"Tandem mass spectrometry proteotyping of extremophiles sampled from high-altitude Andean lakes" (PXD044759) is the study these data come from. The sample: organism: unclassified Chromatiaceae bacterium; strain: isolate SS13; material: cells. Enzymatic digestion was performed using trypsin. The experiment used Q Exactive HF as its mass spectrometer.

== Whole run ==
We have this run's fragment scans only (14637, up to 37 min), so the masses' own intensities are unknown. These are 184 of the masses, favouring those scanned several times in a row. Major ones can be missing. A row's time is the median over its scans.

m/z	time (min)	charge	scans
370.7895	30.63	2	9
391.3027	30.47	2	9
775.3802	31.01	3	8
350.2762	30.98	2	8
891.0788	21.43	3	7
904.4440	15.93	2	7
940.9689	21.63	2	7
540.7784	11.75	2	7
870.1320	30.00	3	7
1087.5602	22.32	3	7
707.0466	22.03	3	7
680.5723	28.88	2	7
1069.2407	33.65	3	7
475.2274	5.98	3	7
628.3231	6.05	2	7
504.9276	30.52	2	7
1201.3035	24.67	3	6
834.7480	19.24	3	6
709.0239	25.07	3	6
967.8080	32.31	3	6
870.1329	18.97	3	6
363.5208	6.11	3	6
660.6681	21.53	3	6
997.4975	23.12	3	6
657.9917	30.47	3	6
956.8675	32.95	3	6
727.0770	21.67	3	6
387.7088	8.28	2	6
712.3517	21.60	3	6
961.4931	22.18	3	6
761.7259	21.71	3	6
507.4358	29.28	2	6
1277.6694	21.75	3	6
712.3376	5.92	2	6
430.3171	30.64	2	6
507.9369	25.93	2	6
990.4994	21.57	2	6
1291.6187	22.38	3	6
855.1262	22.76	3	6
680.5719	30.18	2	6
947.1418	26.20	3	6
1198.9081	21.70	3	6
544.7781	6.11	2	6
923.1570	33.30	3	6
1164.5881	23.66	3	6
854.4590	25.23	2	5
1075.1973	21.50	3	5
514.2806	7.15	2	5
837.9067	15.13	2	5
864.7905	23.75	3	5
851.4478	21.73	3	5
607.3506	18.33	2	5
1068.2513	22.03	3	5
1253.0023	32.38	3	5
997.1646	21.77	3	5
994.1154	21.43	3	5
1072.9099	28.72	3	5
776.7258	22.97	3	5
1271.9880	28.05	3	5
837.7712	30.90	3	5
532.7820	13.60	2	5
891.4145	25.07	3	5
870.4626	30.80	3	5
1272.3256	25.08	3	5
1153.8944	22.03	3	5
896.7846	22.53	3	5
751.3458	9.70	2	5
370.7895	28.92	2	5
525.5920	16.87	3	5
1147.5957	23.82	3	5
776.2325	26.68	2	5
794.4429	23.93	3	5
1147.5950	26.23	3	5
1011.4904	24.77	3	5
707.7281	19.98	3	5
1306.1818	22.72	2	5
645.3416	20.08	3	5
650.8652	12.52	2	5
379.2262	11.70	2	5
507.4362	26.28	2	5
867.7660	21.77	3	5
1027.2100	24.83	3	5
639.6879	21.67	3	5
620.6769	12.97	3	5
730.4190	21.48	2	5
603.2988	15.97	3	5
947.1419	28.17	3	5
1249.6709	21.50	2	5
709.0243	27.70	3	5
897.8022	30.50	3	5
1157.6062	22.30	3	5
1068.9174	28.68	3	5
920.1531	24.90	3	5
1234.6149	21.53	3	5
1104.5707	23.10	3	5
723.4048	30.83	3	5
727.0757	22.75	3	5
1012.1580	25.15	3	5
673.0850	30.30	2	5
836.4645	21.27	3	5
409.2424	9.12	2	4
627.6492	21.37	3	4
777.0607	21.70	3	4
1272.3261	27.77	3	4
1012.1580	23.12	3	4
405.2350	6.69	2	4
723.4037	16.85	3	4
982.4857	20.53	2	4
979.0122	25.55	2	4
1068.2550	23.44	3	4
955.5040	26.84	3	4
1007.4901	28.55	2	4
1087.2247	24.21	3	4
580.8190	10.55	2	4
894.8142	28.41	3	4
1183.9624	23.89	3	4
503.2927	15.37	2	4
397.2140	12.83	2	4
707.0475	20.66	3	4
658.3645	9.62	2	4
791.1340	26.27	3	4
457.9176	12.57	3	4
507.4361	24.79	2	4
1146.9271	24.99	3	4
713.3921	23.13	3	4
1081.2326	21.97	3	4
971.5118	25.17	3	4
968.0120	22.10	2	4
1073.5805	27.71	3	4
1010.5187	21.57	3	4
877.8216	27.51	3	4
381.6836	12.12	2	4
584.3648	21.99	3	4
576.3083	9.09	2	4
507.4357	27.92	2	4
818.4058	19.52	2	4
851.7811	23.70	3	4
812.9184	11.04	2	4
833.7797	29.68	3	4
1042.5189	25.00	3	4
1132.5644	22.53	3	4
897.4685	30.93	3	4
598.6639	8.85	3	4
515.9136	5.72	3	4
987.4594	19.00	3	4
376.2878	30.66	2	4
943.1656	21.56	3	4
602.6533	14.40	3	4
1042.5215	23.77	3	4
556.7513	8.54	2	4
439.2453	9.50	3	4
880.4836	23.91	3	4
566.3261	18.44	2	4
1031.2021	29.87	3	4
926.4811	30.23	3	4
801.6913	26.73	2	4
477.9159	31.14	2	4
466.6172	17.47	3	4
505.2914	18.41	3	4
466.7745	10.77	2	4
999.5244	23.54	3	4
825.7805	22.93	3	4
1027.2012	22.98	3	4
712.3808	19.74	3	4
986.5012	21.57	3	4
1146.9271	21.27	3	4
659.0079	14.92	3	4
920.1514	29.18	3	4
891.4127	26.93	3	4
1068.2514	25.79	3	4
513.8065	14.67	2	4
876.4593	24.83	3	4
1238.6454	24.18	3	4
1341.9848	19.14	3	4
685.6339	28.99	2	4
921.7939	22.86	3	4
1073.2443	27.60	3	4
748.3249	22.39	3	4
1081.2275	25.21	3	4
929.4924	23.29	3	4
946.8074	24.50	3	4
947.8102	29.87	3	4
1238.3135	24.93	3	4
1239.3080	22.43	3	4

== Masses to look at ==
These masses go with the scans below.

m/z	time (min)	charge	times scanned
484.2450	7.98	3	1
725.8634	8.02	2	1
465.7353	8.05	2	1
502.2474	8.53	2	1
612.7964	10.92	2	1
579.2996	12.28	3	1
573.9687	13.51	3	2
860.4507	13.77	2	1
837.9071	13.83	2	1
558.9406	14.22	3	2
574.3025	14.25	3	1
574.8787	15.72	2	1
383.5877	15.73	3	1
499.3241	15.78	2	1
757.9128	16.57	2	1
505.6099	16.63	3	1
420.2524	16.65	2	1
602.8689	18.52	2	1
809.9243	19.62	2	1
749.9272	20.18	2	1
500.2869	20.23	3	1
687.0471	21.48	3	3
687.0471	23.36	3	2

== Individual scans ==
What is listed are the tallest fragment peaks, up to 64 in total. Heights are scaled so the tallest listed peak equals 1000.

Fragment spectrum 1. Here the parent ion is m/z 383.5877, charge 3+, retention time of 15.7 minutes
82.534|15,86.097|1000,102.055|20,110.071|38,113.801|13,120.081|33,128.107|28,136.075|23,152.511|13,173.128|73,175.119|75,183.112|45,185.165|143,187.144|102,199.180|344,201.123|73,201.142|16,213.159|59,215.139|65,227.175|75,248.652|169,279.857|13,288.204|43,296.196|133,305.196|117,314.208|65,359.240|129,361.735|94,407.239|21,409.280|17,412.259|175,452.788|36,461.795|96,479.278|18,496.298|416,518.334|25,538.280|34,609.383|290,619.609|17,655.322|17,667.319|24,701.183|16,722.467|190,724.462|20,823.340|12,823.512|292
Marked peaks:
175.12 → y_1
288.20 → y_2
359.24 → y_3
496.30 → y_4
248.65 → y_4^2+
609.38 → y_5
305.20 → y_5^2+
722.47 → y_6
361.74 → y_6^2+
823.51 → y_7
412.26 → y_7^2+
461.80 → y_8^2+
518.33 → y_9^2+
227.18 → b_2
479.28 → y_4-NH3
452.79 → y_8-H2O^2+
409.28 → b_4-H2O
199.18 → a_2
173.13 → internal-VT-CO
183.11 → internal-VT-H2O
185.17 → internal-LV-CO
187.14 → internal-TL-CO
201.12 → internal-VT
213.16 → internal-LV
215.14 → internal-TL
296.20 → internal-LVT-H2O
314.21 → internal-LVT
86.10 → imm(L/I)
110.07 → imm(H)
Assignment: ILVTLIHALR (prob. 99%)

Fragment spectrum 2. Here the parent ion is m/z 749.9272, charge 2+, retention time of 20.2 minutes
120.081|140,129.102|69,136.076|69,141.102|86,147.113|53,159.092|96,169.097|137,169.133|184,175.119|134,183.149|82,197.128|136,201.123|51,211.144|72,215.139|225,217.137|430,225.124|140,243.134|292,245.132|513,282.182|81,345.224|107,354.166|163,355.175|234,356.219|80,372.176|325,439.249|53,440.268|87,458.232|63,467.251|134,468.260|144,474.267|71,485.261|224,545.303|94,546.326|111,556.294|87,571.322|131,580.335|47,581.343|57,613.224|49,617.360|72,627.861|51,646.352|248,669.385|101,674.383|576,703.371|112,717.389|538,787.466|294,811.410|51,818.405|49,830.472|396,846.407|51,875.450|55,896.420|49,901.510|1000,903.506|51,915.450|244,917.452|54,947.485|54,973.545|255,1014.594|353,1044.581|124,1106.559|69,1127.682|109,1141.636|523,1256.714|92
Marked peaks:
175.12 → y_1
345.22 → y_3
474.27 → y_4
545.30 → y_5
646.35 → y_6
717.39 → y_7
830.47 → y_8
901.51 → y_9
1014.59 → y_10
1127.68 → y_11
1256.71 → y_12
243.13 → b_2
372.18 → b_3
485.26 → b_4
669.39 → b_6
225.12 → b_2-H2O
354.17 → b_3-H2O
467.25 → b_4-H2O
580.34 → b_5-H2O
215.14 → a_2
356.22 → internal-IEL
Assignment: EIELIAIATAEGIR (prob. 99%)

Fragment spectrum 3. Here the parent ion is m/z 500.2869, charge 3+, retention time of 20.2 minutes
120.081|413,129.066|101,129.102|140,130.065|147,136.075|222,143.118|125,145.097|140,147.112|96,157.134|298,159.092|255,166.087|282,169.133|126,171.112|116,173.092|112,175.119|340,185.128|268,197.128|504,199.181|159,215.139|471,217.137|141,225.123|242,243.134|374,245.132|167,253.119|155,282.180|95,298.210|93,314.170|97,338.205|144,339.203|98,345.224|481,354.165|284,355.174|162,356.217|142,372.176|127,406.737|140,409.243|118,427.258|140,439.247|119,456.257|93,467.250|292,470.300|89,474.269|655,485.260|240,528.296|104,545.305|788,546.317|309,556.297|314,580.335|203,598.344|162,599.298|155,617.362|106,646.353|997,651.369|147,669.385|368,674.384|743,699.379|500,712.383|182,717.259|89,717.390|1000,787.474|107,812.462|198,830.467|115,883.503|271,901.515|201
Same neutral mass as scan 2, in a different charge state and at about the same time. Shared peaks include scan 2's y_1, y_3, y_4, y_5, y_6, y_7, y_8 and y_9.
Marked peaks:
175.12 → y_1
345.22 → y_3
474.27 → y_4
545.31 → y_5
646.35 → y_6
717.39 → y_7
830.47 → y_8
901.52 → y_9
243.13 → b_2
372.18 → b_3
485.26 → b_4
598.34 → b_5
669.39 → b_6
456.26 → y_4-H2O
699.38 → y_7-H2O
812.46 → y_8-H2O
406.74 → y_8-H2O^2+
883.50 → y_9-H2O
225.12 → b_2-H2O
354.17 → b_3-H2O
467.25 → b_4-H2O
580.34 → b_5-H2O
651.37 → b_6-H2O
215.14 → a_2
143.12 → internal-GI-CO
145.10 → internal-AT-CO
157.13 → internal-IA-CO
171.11 → internal-GI
173.09 → internal-AT
185.13 → internal-IA
298.21 → internal-LIA
338.21 → internal-IEL-H2O
356.22 → internal-IEL
427.26 → internal-ELIA
Assignment: EIELIAIATAEGIR (prob. 99%)

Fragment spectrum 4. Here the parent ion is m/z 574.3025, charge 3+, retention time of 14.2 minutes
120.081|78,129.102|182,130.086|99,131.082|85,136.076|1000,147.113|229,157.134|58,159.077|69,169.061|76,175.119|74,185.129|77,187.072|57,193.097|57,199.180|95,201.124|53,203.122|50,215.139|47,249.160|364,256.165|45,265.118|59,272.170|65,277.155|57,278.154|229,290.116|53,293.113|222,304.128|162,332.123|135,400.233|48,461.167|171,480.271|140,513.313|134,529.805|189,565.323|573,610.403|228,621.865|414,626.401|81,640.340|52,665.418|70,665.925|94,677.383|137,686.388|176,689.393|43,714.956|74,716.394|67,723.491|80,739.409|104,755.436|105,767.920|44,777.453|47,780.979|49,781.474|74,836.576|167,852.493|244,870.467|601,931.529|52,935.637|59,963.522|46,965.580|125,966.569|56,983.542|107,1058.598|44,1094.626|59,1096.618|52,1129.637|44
Marked peaks:
175.12 → y_1
689.39 → y_6
931.53 → y_8
640.34 → b_6-H2O
199.18 → a_2
Assignment: LIDQSTMEIVDTAKR with an M+1 precursor (prob. 40%) / VDALTEASQGLKSAAMK with an M+1 precursor (prob. 5%)
Different peptides fit this precursor.

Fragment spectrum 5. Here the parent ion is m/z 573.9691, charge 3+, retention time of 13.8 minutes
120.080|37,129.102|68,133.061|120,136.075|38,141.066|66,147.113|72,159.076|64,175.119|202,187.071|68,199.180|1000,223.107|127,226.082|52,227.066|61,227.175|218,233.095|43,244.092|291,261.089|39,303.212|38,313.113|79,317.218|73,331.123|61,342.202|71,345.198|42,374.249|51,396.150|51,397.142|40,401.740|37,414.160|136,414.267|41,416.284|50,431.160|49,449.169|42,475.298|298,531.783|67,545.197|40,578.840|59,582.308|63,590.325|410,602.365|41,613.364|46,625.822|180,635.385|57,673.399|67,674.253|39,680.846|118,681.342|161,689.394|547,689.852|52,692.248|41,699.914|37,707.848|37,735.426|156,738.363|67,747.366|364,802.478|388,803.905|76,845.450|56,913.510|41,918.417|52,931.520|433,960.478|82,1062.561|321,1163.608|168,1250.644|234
Marked peaks:
175.12 → y_1
303.21 → y_2
374.25 → y_3
475.30 → y_4
590.33 → y_5
689.39 → y_6
345.20 → y_6^2+
802.48 → y_7
401.74 → y_7^2+
931.52 → y_8
1062.56 → y_9
531.78 → y_9^2+
1163.61 → y_10
582.31 → y_10^2+
1250.64 → y_11
625.82 → y_11^2+
689.85 → y_12^2+
747.37 → y_13^2+
803.91 → y_14^2+
227.18 → b_2
342.20 → b_3
918.42 → b_8
913.51 → y_8-H2O
680.85 → y_12-H2O^2+
681.34 → y_12-NH3^2+
738.36 → y_13-H2O^2+
199.18 → a_2
233.10 → internal-TM
244.09 → internal-DQ
261.09 → internal-ME
313.11 → internal-DQS-H2O
331.12 → internal-DQS
449.17 → internal-STME
Assignment: LIDQSTMEIVDTAKR (prob. 99%)

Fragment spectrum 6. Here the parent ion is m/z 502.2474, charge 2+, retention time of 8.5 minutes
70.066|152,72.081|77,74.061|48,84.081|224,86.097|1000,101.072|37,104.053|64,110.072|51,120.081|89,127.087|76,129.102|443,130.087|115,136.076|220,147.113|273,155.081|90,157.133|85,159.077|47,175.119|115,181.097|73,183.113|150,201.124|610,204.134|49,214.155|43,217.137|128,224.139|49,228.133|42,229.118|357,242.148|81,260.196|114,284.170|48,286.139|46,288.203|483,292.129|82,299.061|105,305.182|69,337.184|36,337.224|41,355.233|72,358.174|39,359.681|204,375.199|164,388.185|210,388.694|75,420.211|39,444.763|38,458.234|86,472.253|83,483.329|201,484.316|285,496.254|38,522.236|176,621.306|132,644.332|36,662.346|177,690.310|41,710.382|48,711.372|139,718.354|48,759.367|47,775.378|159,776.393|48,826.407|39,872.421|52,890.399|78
Marked peaks:
147.11 → y_1
204.13 → y_2
375.20 → y_4
522.24 → y_5
621.31 → y_6
718.35 → y_7
359.68 → y_7^2+
775.38 → y_8
890.40 → y_9
229.12 → b_2
286.14 → b_3
129.10 → y_1-H2O
130.09 → y_1-NH3
358.17 → y_4-NH3
458.23 → y_5-CH4SO
826.41 → y_9-CH4SO
201.12 → a_2
127.09 → internal-GP-CO
155.08 → internal-GP
70.07 → imm(P)
72.08 → imm(V)
84.08 → imm(K-NH3)
86.10 → imm(L/I)
104.05 → imm(M)
Assignment: LDGPVM[Oxidation]GNGK (prob. 99%)

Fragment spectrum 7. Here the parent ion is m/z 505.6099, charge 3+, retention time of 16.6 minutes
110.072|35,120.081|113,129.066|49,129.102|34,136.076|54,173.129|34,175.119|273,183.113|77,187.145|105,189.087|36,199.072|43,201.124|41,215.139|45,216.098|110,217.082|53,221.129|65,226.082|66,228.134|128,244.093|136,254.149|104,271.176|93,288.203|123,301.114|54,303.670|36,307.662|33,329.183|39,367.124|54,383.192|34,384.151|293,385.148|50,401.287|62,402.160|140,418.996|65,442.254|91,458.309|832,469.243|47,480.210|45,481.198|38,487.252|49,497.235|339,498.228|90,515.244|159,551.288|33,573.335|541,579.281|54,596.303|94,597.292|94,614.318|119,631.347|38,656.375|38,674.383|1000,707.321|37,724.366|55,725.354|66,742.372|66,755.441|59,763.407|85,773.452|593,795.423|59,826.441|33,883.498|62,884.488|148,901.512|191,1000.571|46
Marked peaks:
175.12 → y_1
288.20 → y_2
401.29 → y_3
458.31 → y_4
573.34 → y_5
674.38 → y_6
773.45 → y_7
901.51 → y_8
1000.57 → y_9
244.09 → b_2
301.11 → b_3
402.16 → b_4
515.24 → b_5
614.32 → b_6
742.37 → b_7
271.18 → y_2-NH3
656.38 → y_6-H2O
329.18 → y_6-NH3^2+
755.44 → y_7-H2O
883.50 → y_8-H2O
884.49 → y_8-NH3
442.25 → y_8-H2O^2+
226.08 → b_2-H2O
384.15 → b_4-H2O
497.24 → b_5-H2O
596.30 → b_6-H2O
597.29 → b_6-NH3
724.37 → b_7-H2O
216.10 → a_2
487.25 → a_5
173.13 → internal-VT-CO
183.11 → internal-VT-H2O
187.15 → internal-TI-CO
189.09 → internal-TD-CO
199.07 → internal-TD-H2O
201.12 → internal-VT
215.14 → internal-TI
217.08 → internal-TD
228.13 → internal-VQ
Assignment: NEGTIVQVTDGIIR (prob. 99%)

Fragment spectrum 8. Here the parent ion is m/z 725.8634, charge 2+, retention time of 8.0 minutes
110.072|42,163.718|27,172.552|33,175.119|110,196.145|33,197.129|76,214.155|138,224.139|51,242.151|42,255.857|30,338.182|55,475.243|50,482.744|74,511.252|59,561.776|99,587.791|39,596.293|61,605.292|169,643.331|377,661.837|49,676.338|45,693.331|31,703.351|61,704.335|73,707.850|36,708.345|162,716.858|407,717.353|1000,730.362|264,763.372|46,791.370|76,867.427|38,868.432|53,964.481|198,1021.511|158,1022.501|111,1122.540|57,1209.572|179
Marked peaks:
175.12 → y_1
338.18 → y_2
475.24 → y_3
643.33 → y_5
730.36 → y_6
867.43 → y_7
964.48 → y_8
482.74 → y_8^2+
1021.51 → y_9
511.25 → y_9^2+
1122.54 → y_10
561.78 → y_10^2+
1209.57 → y_11
605.29 → y_11^2+
661.84 → y_12^2+
242.15 → b_2
596.29 → y_11-H2O^2+
224.14 → b_2-H2O
703.35 → b_7-H2O
704.34 → b_7-NH3
791.37 → b_8-NH3
214.16 → a_2
716.86 → p-H2O^2+
717.35 → p-NH3^2+
110.07 → imm(H)
Assignment: QLSTGPHSPAHYR (prob. 99%)

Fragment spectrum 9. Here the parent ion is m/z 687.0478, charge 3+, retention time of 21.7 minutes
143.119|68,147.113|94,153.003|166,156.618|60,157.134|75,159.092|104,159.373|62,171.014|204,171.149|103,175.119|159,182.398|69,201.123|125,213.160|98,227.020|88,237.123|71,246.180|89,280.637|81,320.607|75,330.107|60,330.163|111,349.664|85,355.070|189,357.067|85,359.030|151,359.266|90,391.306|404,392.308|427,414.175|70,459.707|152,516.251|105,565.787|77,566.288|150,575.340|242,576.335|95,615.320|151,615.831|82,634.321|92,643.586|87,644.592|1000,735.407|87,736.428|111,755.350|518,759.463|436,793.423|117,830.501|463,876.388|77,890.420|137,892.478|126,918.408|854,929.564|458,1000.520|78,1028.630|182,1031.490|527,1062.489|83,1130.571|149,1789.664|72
Marked peaks:
147.11 → y_1
246.18 → y_2
359.27 → y_3
575.34 → y_5
759.46 → y_7
830.50 → y_8
929.56 → y_9
1028.63 → y_10
414.18 → b_3
349.66 → b_6^2+
755.35 → b_7
918.41 → b_8
459.71 → b_8^2+
1031.49 → b_9
516.25 → b_9^2+
1130.57 → b_10
565.79 → b_10^2+
615.32 → b_11^2+
890.42 → a_8
201.12 → internal-LS
213.16 → internal-IV
330.16 → internal-LSE
Assignment: HFEVNAGYIVVAALSELVK (prob. 99%)

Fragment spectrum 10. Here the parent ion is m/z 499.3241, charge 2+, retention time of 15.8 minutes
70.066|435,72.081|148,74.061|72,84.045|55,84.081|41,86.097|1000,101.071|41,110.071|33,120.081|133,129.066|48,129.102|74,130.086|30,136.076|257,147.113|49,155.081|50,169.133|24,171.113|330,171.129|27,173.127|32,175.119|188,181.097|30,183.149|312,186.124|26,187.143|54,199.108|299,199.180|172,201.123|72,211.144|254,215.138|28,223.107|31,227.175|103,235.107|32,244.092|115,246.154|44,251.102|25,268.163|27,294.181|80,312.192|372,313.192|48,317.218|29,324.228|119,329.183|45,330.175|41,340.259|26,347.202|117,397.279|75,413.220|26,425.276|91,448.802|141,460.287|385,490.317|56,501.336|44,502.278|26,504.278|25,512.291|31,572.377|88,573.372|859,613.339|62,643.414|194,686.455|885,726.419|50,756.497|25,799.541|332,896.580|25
Marked peaks:
175.12 → y_1
246.15 → y_2
347.20 → y_3
460.29 → y_4
573.37 → y_5
686.46 → y_6
799.54 → y_7
448.80 → y_8^2+
199.11 → b_2
312.19 → b_3
425.28 → b_4
330.18 → y_3-NH3
181.10 → b_2-H2O
294.18 → b_3-H2O
74.06 → a_1
171.11 → a_2
397.28 → a_4
490.32 → p-H2O^2+
183.15 → internal-PI-CO
187.14 → internal-LT-CO
199.18 → internal-II-CO
211.14 → internal-PI
215.14 → internal-LT
227.18 → internal-II
324.23 → internal-PII
340.26 → internal-III
70.07 → imm(P)
86.10 → imm(L/I)
Assignment: TPIIILTAR (prob. 99%)

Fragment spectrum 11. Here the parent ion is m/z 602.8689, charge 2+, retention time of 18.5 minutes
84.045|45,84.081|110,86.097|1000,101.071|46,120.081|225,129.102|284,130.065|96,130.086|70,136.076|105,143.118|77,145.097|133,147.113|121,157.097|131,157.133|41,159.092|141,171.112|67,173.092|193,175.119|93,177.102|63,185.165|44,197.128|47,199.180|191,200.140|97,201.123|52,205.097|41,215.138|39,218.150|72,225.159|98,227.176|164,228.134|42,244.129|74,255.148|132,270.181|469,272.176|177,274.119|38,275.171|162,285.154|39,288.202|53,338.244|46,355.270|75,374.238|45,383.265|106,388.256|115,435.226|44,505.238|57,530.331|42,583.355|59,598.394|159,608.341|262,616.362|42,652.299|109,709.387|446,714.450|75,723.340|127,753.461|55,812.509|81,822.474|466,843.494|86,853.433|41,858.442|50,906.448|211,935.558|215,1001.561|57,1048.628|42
Marked peaks:
147.11 → y_1
218.15 → y_2
275.17 → y_3
388.26 → y_4
608.34 → y_6
709.39 → y_7
822.47 → y_8
935.56 → y_9
157.10 → b_2
270.18 → b_3
383.27 → b_4
130.09 → y_1-NH3
200.14 → y_2-H2O
201.12 → y_2-NH3
129.10 → a_2
355.27 → a_4
143.12 → internal-LG-CO
171.11 → internal-LG
197.13 → internal-LT-H2O
199.18 → internal-LL-CO
215.14 → internal-LT
227.18 → internal-LL
435.23 → internal-LTGY
84.08 → imm(K-NH3)
86.10 → imm(L/I)
136.08 → imm(Y)
Assignment: GVLLLTGYLGAK (prob. 99%)

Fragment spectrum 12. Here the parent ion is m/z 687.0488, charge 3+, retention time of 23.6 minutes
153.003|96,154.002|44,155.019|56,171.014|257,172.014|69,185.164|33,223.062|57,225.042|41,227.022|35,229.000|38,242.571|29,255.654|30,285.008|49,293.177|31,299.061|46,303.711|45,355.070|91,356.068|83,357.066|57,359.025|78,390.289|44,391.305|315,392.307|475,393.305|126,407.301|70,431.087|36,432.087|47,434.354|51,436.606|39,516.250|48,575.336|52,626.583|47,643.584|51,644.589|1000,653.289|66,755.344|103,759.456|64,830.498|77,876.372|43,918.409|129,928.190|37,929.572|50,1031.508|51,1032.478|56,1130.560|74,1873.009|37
Same precursor as scan 9, but 2 min later. The peaks in common include that scan's b_8, b_9, b_9^2+, b_10, y_5, y_7, y_8 and y_9.
Marked peaks:
575.34 → y_5
759.46 → y_7
830.50 → y_8
929.57 → y_9
755.34 → b_7
918.41 → b_8
1031.51 → b_9
516.25 → b_9^2+
1130.56 → b_10
Assignment: HFEVNAGYIVVAALSELVK (prob. 90%)

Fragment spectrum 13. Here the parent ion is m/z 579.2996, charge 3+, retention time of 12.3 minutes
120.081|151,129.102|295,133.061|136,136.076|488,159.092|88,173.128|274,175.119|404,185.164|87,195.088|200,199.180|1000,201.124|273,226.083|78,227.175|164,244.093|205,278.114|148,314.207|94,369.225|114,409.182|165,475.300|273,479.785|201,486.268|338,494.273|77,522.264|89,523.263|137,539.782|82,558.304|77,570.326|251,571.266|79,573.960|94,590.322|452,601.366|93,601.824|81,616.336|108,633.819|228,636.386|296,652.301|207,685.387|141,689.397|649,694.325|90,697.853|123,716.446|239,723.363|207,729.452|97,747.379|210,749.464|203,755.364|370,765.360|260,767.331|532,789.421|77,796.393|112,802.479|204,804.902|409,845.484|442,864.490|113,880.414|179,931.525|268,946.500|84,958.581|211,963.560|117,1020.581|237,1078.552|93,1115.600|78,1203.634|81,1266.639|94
Against scan 5, this peptide measures about 15.99 Da heavier. The peaks in common include that scan's b_2, y_1, y_4, y_5, y_6, y_7 and y_8. Shifted by that mass, divided by the ion's charge: scan 5's y_9 to 1078.55, y_9^2+ to 539.78, y_11 to 1266.64, y_11^2+ to 633.82, y_12^2+ to 697.85.
Marked peaks:
175.12 → y_1
475.30 → y_4
590.32 → y_5
689.40 → y_6
802.48 → y_7
931.53 → y_8
1078.55 → y_9
539.78 → y_9^2+
1266.64 → y_11
633.82 → y_11^2+
697.85 → y_12^2+
755.36 → y_13^2+
227.18 → b_2
1115.60 → y_10-CH4SO
601.82 → y_11-CH4SO^2+
723.36 → y_13-CH4SO^2+
199.18 → a_2
314.21 → a_3
Assignment: LIDQSTM[Oxidation]EIVDTAKR (prob. 99%)
Probable second peptide in the scan: HGVDLPAVPPR, charge 2, m/z 579.32; its peaks: b_2 195.09, y_3 369.23, b_4 409.18, b_5 522.26, y_6 636.39, y_7 749.46, b_8 789.42, y_8 864.49, y_9 963.56, y_10 1020.58

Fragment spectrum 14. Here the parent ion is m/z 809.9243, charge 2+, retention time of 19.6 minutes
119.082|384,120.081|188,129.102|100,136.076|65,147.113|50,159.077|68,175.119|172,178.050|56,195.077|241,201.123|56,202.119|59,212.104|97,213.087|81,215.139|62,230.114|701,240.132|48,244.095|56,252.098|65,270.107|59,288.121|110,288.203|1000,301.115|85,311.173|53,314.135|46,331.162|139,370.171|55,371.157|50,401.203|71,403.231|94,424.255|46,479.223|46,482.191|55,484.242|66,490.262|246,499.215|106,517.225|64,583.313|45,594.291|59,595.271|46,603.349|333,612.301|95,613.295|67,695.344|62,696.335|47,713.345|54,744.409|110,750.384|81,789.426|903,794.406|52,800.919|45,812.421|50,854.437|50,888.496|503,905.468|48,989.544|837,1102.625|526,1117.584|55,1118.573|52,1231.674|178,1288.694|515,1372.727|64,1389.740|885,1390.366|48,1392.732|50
Marked peaks:
175.12 → y_1
288.20 → y_2
403.23 → y_3
490.26 → y_4
603.35 → y_5
789.43 → y_6
888.50 → y_7
989.54 → y_8
1102.63 → y_9
1231.67 → y_10
1288.69 → y_11
1389.74 → y_12
230.11 → b_2
331.16 → b_3
517.23 → b_5
212.10 → b_2-H2O
213.09 → b_2-NH3
314.14 → b_3-NH3
370.17 → b_4-H2O
371.16 → b_4-NH3
499.22 → b_5-H2O
612.30 → b_6-H2O
713.35 → b_7-H2O
812.42 → b_8-H2O
202.12 → a_2
800.92 → p-H2O^2+
159.08 → internal-TG
201.12 → internal-TV
215.14 → internal-LT
270.11 → internal-TGE-H2O
288.12 → internal-TGE
401.20 → internal-TGEL
Assignment: TQTGELTVWLSDIR (prob. 99%)

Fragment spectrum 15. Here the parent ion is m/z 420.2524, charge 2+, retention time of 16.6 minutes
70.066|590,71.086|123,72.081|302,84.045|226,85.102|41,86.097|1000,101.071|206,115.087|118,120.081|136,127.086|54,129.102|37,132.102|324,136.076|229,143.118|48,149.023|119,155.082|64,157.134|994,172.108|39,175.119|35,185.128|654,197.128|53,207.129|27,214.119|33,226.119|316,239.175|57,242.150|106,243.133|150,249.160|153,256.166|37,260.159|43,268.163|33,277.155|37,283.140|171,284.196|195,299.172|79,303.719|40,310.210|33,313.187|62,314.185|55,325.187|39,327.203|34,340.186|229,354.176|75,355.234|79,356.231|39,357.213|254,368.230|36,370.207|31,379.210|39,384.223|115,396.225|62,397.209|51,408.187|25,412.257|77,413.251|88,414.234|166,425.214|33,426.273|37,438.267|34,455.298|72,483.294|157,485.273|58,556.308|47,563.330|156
Marked peaks:
132.10 → y_1
260.16 → y_2
357.21 → y_3
414.23 → y_4
485.27 → y_5
556.31 → y_6
185.13 → b_2
284.20 → b_3
355.23 → b_4
426.27 → b_5
483.29 → b_6
242.15 → y_2-H2O
243.13 → y_2-NH3
340.19 → y_3-NH3
396.23 → y_4-H2O
397.21 → y_4-NH3
157.13 → a_2
455.30 → a_6
127.09 → internal-GP-CO
155.08 → internal-GP
226.12 → internal-PQ
283.14 → internal-GPQ
299.17 → internal-VAAG
354.18 → internal-AGPQ
70.07 → imm(P)
72.08 → imm(V)
84.05 → imm(Q-NH3)
86.10 → imm(L/I)
101.07 → imm(Q)
Assignment: ALVAAGPQL (prob. 99%)

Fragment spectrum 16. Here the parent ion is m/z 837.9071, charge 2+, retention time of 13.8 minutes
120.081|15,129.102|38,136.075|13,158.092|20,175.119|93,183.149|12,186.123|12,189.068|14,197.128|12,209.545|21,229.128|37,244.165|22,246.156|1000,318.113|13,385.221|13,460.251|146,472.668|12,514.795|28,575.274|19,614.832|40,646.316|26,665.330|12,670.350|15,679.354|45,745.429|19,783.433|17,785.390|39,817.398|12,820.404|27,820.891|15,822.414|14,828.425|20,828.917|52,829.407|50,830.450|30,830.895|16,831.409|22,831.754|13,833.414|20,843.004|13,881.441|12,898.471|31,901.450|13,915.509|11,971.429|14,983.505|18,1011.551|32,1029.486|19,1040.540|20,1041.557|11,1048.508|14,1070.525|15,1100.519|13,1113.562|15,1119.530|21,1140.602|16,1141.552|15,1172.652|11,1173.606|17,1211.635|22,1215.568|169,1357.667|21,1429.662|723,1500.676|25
Marked peaks:
175.12 → y_1
246.16 → y_2
460.25 → y_4
575.27 → y_5
646.32 → y_6
915.51 → y_8
514.80 → y_9^2+
614.83 → y_11^2+
679.35 → y_12^2+
189.07 → b_2
318.11 → b_3
1029.49 → b_9
1100.52 → b_10
1215.57 → b_11
1429.66 → b_13
1500.68 → b_14
158.09 → y_1-NH3
229.13 → y_2-NH3
785.39 → y_7-NH3
898.47 → y_8-NH3
1011.55 → y_9-NH3
1140.60 → y_10-NH3
1211.64 → y_11-NH3
670.35 → y_12-H2O^2+
828.92 → p-H2O^2+
829.41 → p-NH3^2+
Assignment: GMEEAEIIRADVDAR (prob. 99%)

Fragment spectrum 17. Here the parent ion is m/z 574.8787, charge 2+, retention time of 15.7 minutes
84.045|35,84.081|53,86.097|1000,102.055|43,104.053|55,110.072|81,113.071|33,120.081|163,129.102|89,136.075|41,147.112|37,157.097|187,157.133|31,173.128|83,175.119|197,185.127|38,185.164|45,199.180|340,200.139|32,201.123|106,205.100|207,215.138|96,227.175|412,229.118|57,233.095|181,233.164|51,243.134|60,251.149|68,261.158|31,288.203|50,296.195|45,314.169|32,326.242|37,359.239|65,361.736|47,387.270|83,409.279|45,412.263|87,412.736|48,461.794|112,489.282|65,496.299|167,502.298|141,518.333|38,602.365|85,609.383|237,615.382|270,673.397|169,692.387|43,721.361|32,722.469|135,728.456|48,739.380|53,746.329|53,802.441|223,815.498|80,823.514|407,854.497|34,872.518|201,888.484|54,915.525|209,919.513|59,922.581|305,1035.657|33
The same neutral mass as scan 1, at another charge and at about the same time. The peaks in common include scan 1's y_4, y_5, y_6, y_6^2+, y_7, y_7^2+, y_8^2+ and y_9^2+.
Marked peaks:
175.12 → y_1
288.20 → y_2
359.24 → y_3
496.30 → y_4
609.38 → y_5
722.47 → y_6
361.74 → y_6^2+
823.51 → y_7
412.26 → y_7^2+
922.58 → y_8
461.79 → y_8^2+
1035.66 → y_9
518.33 → y_9^2+
227.18 → b_2
326.24 → b_3
409.28 → b_4-H2O
199.18 → a_2
157.13 → internal-AL-CO
173.13 → internal-VT-CO
185.13 → internal-AL
201.12 → internal-VT
215.14 → internal-TL
251.15 → internal-IH
86.10 → imm(L/I)
110.07 → imm(H)
Assignment: ILVTLIHALR (prob. 99%)

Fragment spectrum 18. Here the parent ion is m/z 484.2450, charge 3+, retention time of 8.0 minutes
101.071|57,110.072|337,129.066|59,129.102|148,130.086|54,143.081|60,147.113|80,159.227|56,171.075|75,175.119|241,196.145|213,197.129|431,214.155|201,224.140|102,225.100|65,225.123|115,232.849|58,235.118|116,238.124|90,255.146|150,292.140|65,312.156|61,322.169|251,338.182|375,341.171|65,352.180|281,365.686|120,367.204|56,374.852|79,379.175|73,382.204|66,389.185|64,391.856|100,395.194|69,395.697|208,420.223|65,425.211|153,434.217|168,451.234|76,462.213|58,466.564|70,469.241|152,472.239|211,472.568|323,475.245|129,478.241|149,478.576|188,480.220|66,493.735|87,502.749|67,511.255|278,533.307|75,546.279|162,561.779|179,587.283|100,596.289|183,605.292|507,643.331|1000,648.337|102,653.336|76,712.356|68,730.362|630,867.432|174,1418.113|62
The same neutral mass as scan 8, in a different charge state and at about the same time. The peaks in common include scan 8's y_2, y_3, y_5, y_6, y_7, y_9^2+, y_10^2+ and y_11^2+.
Marked peaks:
175.12 → y_1
338.18 → y_2
475.25 → y_3
238.12 → y_3^2+
546.28 → y_4
643.33 → y_5
322.17 → y_5^2+
730.36 → y_6
365.69 → y_6^2+
867.43 → y_7
434.22 → y_7^2+
511.26 → y_9^2+
561.78 → y_10^2+
374.85 → y_10^3+
605.29 → y_11^2+
712.36 → y_6-H2O
425.21 → y_7-H2O^2+
596.29 → y_11-H2O^2+
224.14 → b_2-H2O
225.12 → b_2-NH3
312.16 → b_3-NH3
469.24 → b_5-H2O
352.18 → b_7-H2O^2+
395.70 → b_8-H2O^2+
101.07 → a_1
214.16 → a_2
478.24 → p-H2O^3+
478.58 → p-NH3^3+
225.10 → internal-HS
235.12 → internal-PH
292.14 → internal-GPH
379.18 → internal-GPHS
110.07 → imm(H)
Assignment: QLSTGPHSPAHYR (prob. 99%)

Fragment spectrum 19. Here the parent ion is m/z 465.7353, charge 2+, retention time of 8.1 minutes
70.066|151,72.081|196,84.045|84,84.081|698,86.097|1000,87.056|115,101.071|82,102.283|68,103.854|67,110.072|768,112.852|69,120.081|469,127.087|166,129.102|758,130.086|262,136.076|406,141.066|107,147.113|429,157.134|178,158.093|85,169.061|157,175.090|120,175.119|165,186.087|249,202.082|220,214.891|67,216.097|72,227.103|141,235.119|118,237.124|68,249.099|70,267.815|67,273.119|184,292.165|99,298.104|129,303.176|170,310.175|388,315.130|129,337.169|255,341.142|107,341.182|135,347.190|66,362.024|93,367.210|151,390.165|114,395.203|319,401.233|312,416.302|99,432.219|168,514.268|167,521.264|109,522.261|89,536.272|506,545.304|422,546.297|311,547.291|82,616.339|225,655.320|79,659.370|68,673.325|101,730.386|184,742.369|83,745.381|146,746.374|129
Marked peaks:
175.12 → y_1
303.18 → y_2
432.22 → y_3
545.30 → y_4
616.34 → y_5
745.38 → y_6
186.09 → b_2
315.13 → b_3
169.06 → b_2-NH3
298.10 → b_3-NH3
158.09 → a_2
84.05 → imm(E-H2O)
86.10 → imm(L/I)
87.06 → imm(N)
101.07 → imm(Q)
Assignment: ANEALEQR (prob. 95%)

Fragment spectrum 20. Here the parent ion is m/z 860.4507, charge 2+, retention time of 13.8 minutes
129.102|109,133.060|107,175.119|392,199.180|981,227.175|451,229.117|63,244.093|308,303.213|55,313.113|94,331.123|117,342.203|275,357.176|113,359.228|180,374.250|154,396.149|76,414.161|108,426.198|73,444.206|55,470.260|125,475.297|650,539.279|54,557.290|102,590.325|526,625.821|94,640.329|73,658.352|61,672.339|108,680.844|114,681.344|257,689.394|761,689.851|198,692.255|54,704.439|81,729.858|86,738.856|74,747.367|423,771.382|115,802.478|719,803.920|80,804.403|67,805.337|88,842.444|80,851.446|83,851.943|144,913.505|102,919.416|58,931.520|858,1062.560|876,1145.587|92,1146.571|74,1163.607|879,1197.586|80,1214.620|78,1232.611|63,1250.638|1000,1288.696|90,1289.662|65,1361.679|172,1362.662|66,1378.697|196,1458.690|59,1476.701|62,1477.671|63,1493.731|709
Same neutral mass as scan 5, in a different charge state and at about the same time. The peaks in common include that scan's y_7, y_8, y_9, y_10, y_11, y_11^2+, y_12^2+ and y_13^2+.
Marked peaks:
175.12 → y_1
303.21 → y_2
374.25 → y_3
475.30 → y_4
590.33 → y_5
689.39 → y_6
802.48 → y_7
931.52 → y_8
1062.56 → y_9
1163.61 → y_10
1250.64 → y_11
625.82 → y_11^2+
1378.70 → y_12
689.85 → y_12^2+
1493.73 → y_13
747.37 → y_13^2+
227.18 → b_2
342.20 → b_3
470.26 → b_4
557.29 → b_5
913.51 → y_8-H2O
1145.59 → y_10-H2O
1146.57 → y_10-NH3
1361.68 → y_12-NH3
680.84 → y_12-H2O^2+
681.34 → y_12-NH3^2+
1476.70 → y_13-NH3
738.86 → y_13-NH3^2+
539.28 → b_5-H2O
640.33 → b_6-H2O
199.18 → a_2
851.45 → p-H2O^2+
851.94 → p-NH3^2+
229.12 → internal-ID
244.09 → internal-DQ
313.11 → internal-DQS-H2O
331.12 → internal-DQS
357.18 → internal-IDQ
444.21 → internal-IDQS
Assignment: LIDQSTMEIVDTAKR (prob. 99%)

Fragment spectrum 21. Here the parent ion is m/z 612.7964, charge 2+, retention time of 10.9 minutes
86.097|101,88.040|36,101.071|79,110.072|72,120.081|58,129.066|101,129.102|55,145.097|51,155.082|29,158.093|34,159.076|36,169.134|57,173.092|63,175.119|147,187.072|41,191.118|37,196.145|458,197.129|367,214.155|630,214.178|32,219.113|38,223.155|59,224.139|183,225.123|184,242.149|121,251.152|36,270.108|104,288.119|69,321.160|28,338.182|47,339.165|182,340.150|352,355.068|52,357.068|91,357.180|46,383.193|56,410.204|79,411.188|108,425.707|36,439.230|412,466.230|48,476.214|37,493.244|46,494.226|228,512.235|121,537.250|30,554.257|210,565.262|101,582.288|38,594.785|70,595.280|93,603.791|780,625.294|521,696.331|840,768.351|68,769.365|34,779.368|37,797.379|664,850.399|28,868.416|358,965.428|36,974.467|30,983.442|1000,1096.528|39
Marked peaks:
175.12 → y_1
338.18 → y_2
439.23 → y_3
554.26 → y_4
625.29 → y_5
696.33 → y_6
797.38 → y_7
868.42 → y_8
983.44 → y_9
1096.53 → y_10
242.15 → b_2
357.18 → b_3
158.09 → y_1-NH3
779.37 → y_7-H2O
850.40 → y_8-H2O
425.71 → y_8-H2O^2+
965.43 → y_9-H2O
224.14 → b_2-H2O
225.12 → b_2-NH3
339.17 → b_3-H2O
340.15 → b_3-NH3
410.20 → b_4-H2O
411.19 → b_4-NH3
512.24 → b_5-NH3
582.29 → b_6-H2O
768.35 → b_8-H2O
101.07 → a_1
214.16 → a_2
603.79 → p-H2O^2+
145.10 → internal-AT-CO
155.08 → internal-AT-H2O
159.08 → internal-DA-CO
173.09 → internal-AT
187.07 → internal-DA
270.11 → internal-DAT-H2O
288.12 → internal-DAT
86.10 → imm(L/I)
88.04 → imm(D)
Assignment: QIDATAADTYR (prob. 85%) / QLDATAADTYR (prob. 15%)
These differ only by I and L, which have the same mass.

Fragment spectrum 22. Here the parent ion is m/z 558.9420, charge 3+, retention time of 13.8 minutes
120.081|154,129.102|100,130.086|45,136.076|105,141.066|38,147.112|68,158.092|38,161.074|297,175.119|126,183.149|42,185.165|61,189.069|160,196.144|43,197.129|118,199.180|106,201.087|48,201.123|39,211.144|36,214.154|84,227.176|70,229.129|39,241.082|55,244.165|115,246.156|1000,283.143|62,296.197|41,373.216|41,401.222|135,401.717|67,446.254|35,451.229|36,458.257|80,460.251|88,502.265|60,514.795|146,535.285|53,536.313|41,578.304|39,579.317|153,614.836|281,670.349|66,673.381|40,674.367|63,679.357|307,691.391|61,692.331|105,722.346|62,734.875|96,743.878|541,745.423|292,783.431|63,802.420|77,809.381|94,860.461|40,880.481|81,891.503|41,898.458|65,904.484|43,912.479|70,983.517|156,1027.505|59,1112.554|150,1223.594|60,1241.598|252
The same neutral mass as scan 16, at another charge and at about the same time. The peaks in common include that scan's b_2, y_1, y_2, y_4, y_9^2+, y_11^2+ and y_12^2+.
Marked peaks:
175.12 → y_1
246.16 → y_2
460.25 → y_4
802.42 → y_7
401.72 → y_7^2+
458.26 → y_8^2+
514.80 → y_9^2+
579.32 → y_10^2+
614.84 → y_11^2+
679.36 → y_12^2+
743.88 → y_13^2+
189.07 → b_2
158.09 → y_1-NH3
229.13 → y_2-NH3
670.35 → y_12-H2O^2+
734.88 → y_13-H2O^2+
161.07 → a_2
199.18 → internal-II-CO
201.09 → internal-EA
227.18 → internal-II
Assignment: GMEEAEIIRADVDAR (prob. 99%)

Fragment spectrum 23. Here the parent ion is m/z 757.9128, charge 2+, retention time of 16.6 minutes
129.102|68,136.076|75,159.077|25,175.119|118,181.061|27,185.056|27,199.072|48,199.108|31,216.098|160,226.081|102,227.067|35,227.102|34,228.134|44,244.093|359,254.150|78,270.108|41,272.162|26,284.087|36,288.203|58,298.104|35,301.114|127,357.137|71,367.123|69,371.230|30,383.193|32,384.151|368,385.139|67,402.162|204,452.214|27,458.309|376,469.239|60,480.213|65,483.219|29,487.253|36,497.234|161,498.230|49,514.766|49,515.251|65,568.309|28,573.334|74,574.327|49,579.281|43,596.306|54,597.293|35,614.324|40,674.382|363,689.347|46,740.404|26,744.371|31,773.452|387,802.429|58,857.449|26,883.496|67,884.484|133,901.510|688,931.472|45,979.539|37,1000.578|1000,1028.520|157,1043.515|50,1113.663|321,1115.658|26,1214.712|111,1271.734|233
The same neutral mass as scan 7, in a different charge state and at about the same time. Recurring here: scan 7's y_1, y_2, y_4, y_5, y_6, y_7, y_8 and y_9.
Marked peaks:
175.12 → y_1
288.20 → y_2
458.31 → y_4
573.33 → y_5
674.38 → y_6
773.45 → y_7
901.51 → y_8
1000.58 → y_9
1113.66 → y_10
1214.71 → y_11
1271.73 → y_12
244.09 → b_2
301.11 → b_3
402.16 → b_4
515.25 → b_5
883.50 → y_8-H2O
884.48 → y_8-NH3
226.08 → b_2-H2O
227.07 → b_2-NH3
284.09 → b_3-NH3
384.15 → b_4-H2O
385.14 → b_4-NH3
497.23 → b_5-H2O
596.31 → b_6-H2O
597.29 → b_6-NH3
216.10 → a_2
487.25 → a_5
159.08 → internal-GT
228.13 → internal-VQ
254.15 → internal-GTI-H2O
272.16 → internal-GTI
371.23 → internal-GTIV
Assignment: NEGTIVQVTDGIIR (prob. 99%)

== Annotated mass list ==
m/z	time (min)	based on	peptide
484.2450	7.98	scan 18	QLSTGPHSPAHYR
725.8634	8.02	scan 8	QLSTGPHSPAHYR
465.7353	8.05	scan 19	ANEALEQR
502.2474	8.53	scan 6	LDGPVM[Oxidation]GNGK
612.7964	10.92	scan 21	QIDATAADTYR
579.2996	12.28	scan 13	LIDQSTM[Oxidation]EIVDTAKR
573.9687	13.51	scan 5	LIDQSTMEIVDTAKR
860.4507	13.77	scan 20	LIDQSTMEIVDTAKR
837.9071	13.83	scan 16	GMEEAEIIRADVDAR
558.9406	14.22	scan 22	GMEEAEIIRADVDAR
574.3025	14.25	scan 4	LIDQSTMEIVDTAKR with an M+1 precursor (only a guess)
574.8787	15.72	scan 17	ILVTLIHALR
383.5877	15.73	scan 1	ILVTLIHALR
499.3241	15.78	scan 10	TPIIILTAR
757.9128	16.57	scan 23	NEGTIVQVTDGIIR
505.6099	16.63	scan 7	NEGTIVQVTDGIIR
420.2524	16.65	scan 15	ALVAAGPQL
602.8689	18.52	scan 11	GVLLLTGYLGAK
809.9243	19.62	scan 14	TQTGELTVWLSDIR
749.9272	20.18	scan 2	EIELIAIATAEGIR
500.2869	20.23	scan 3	EIELIAIATAEGIR
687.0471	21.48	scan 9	HFEVNAGYIVVAALSELVK
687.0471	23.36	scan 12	HFEVNAGYIVVAALSELVK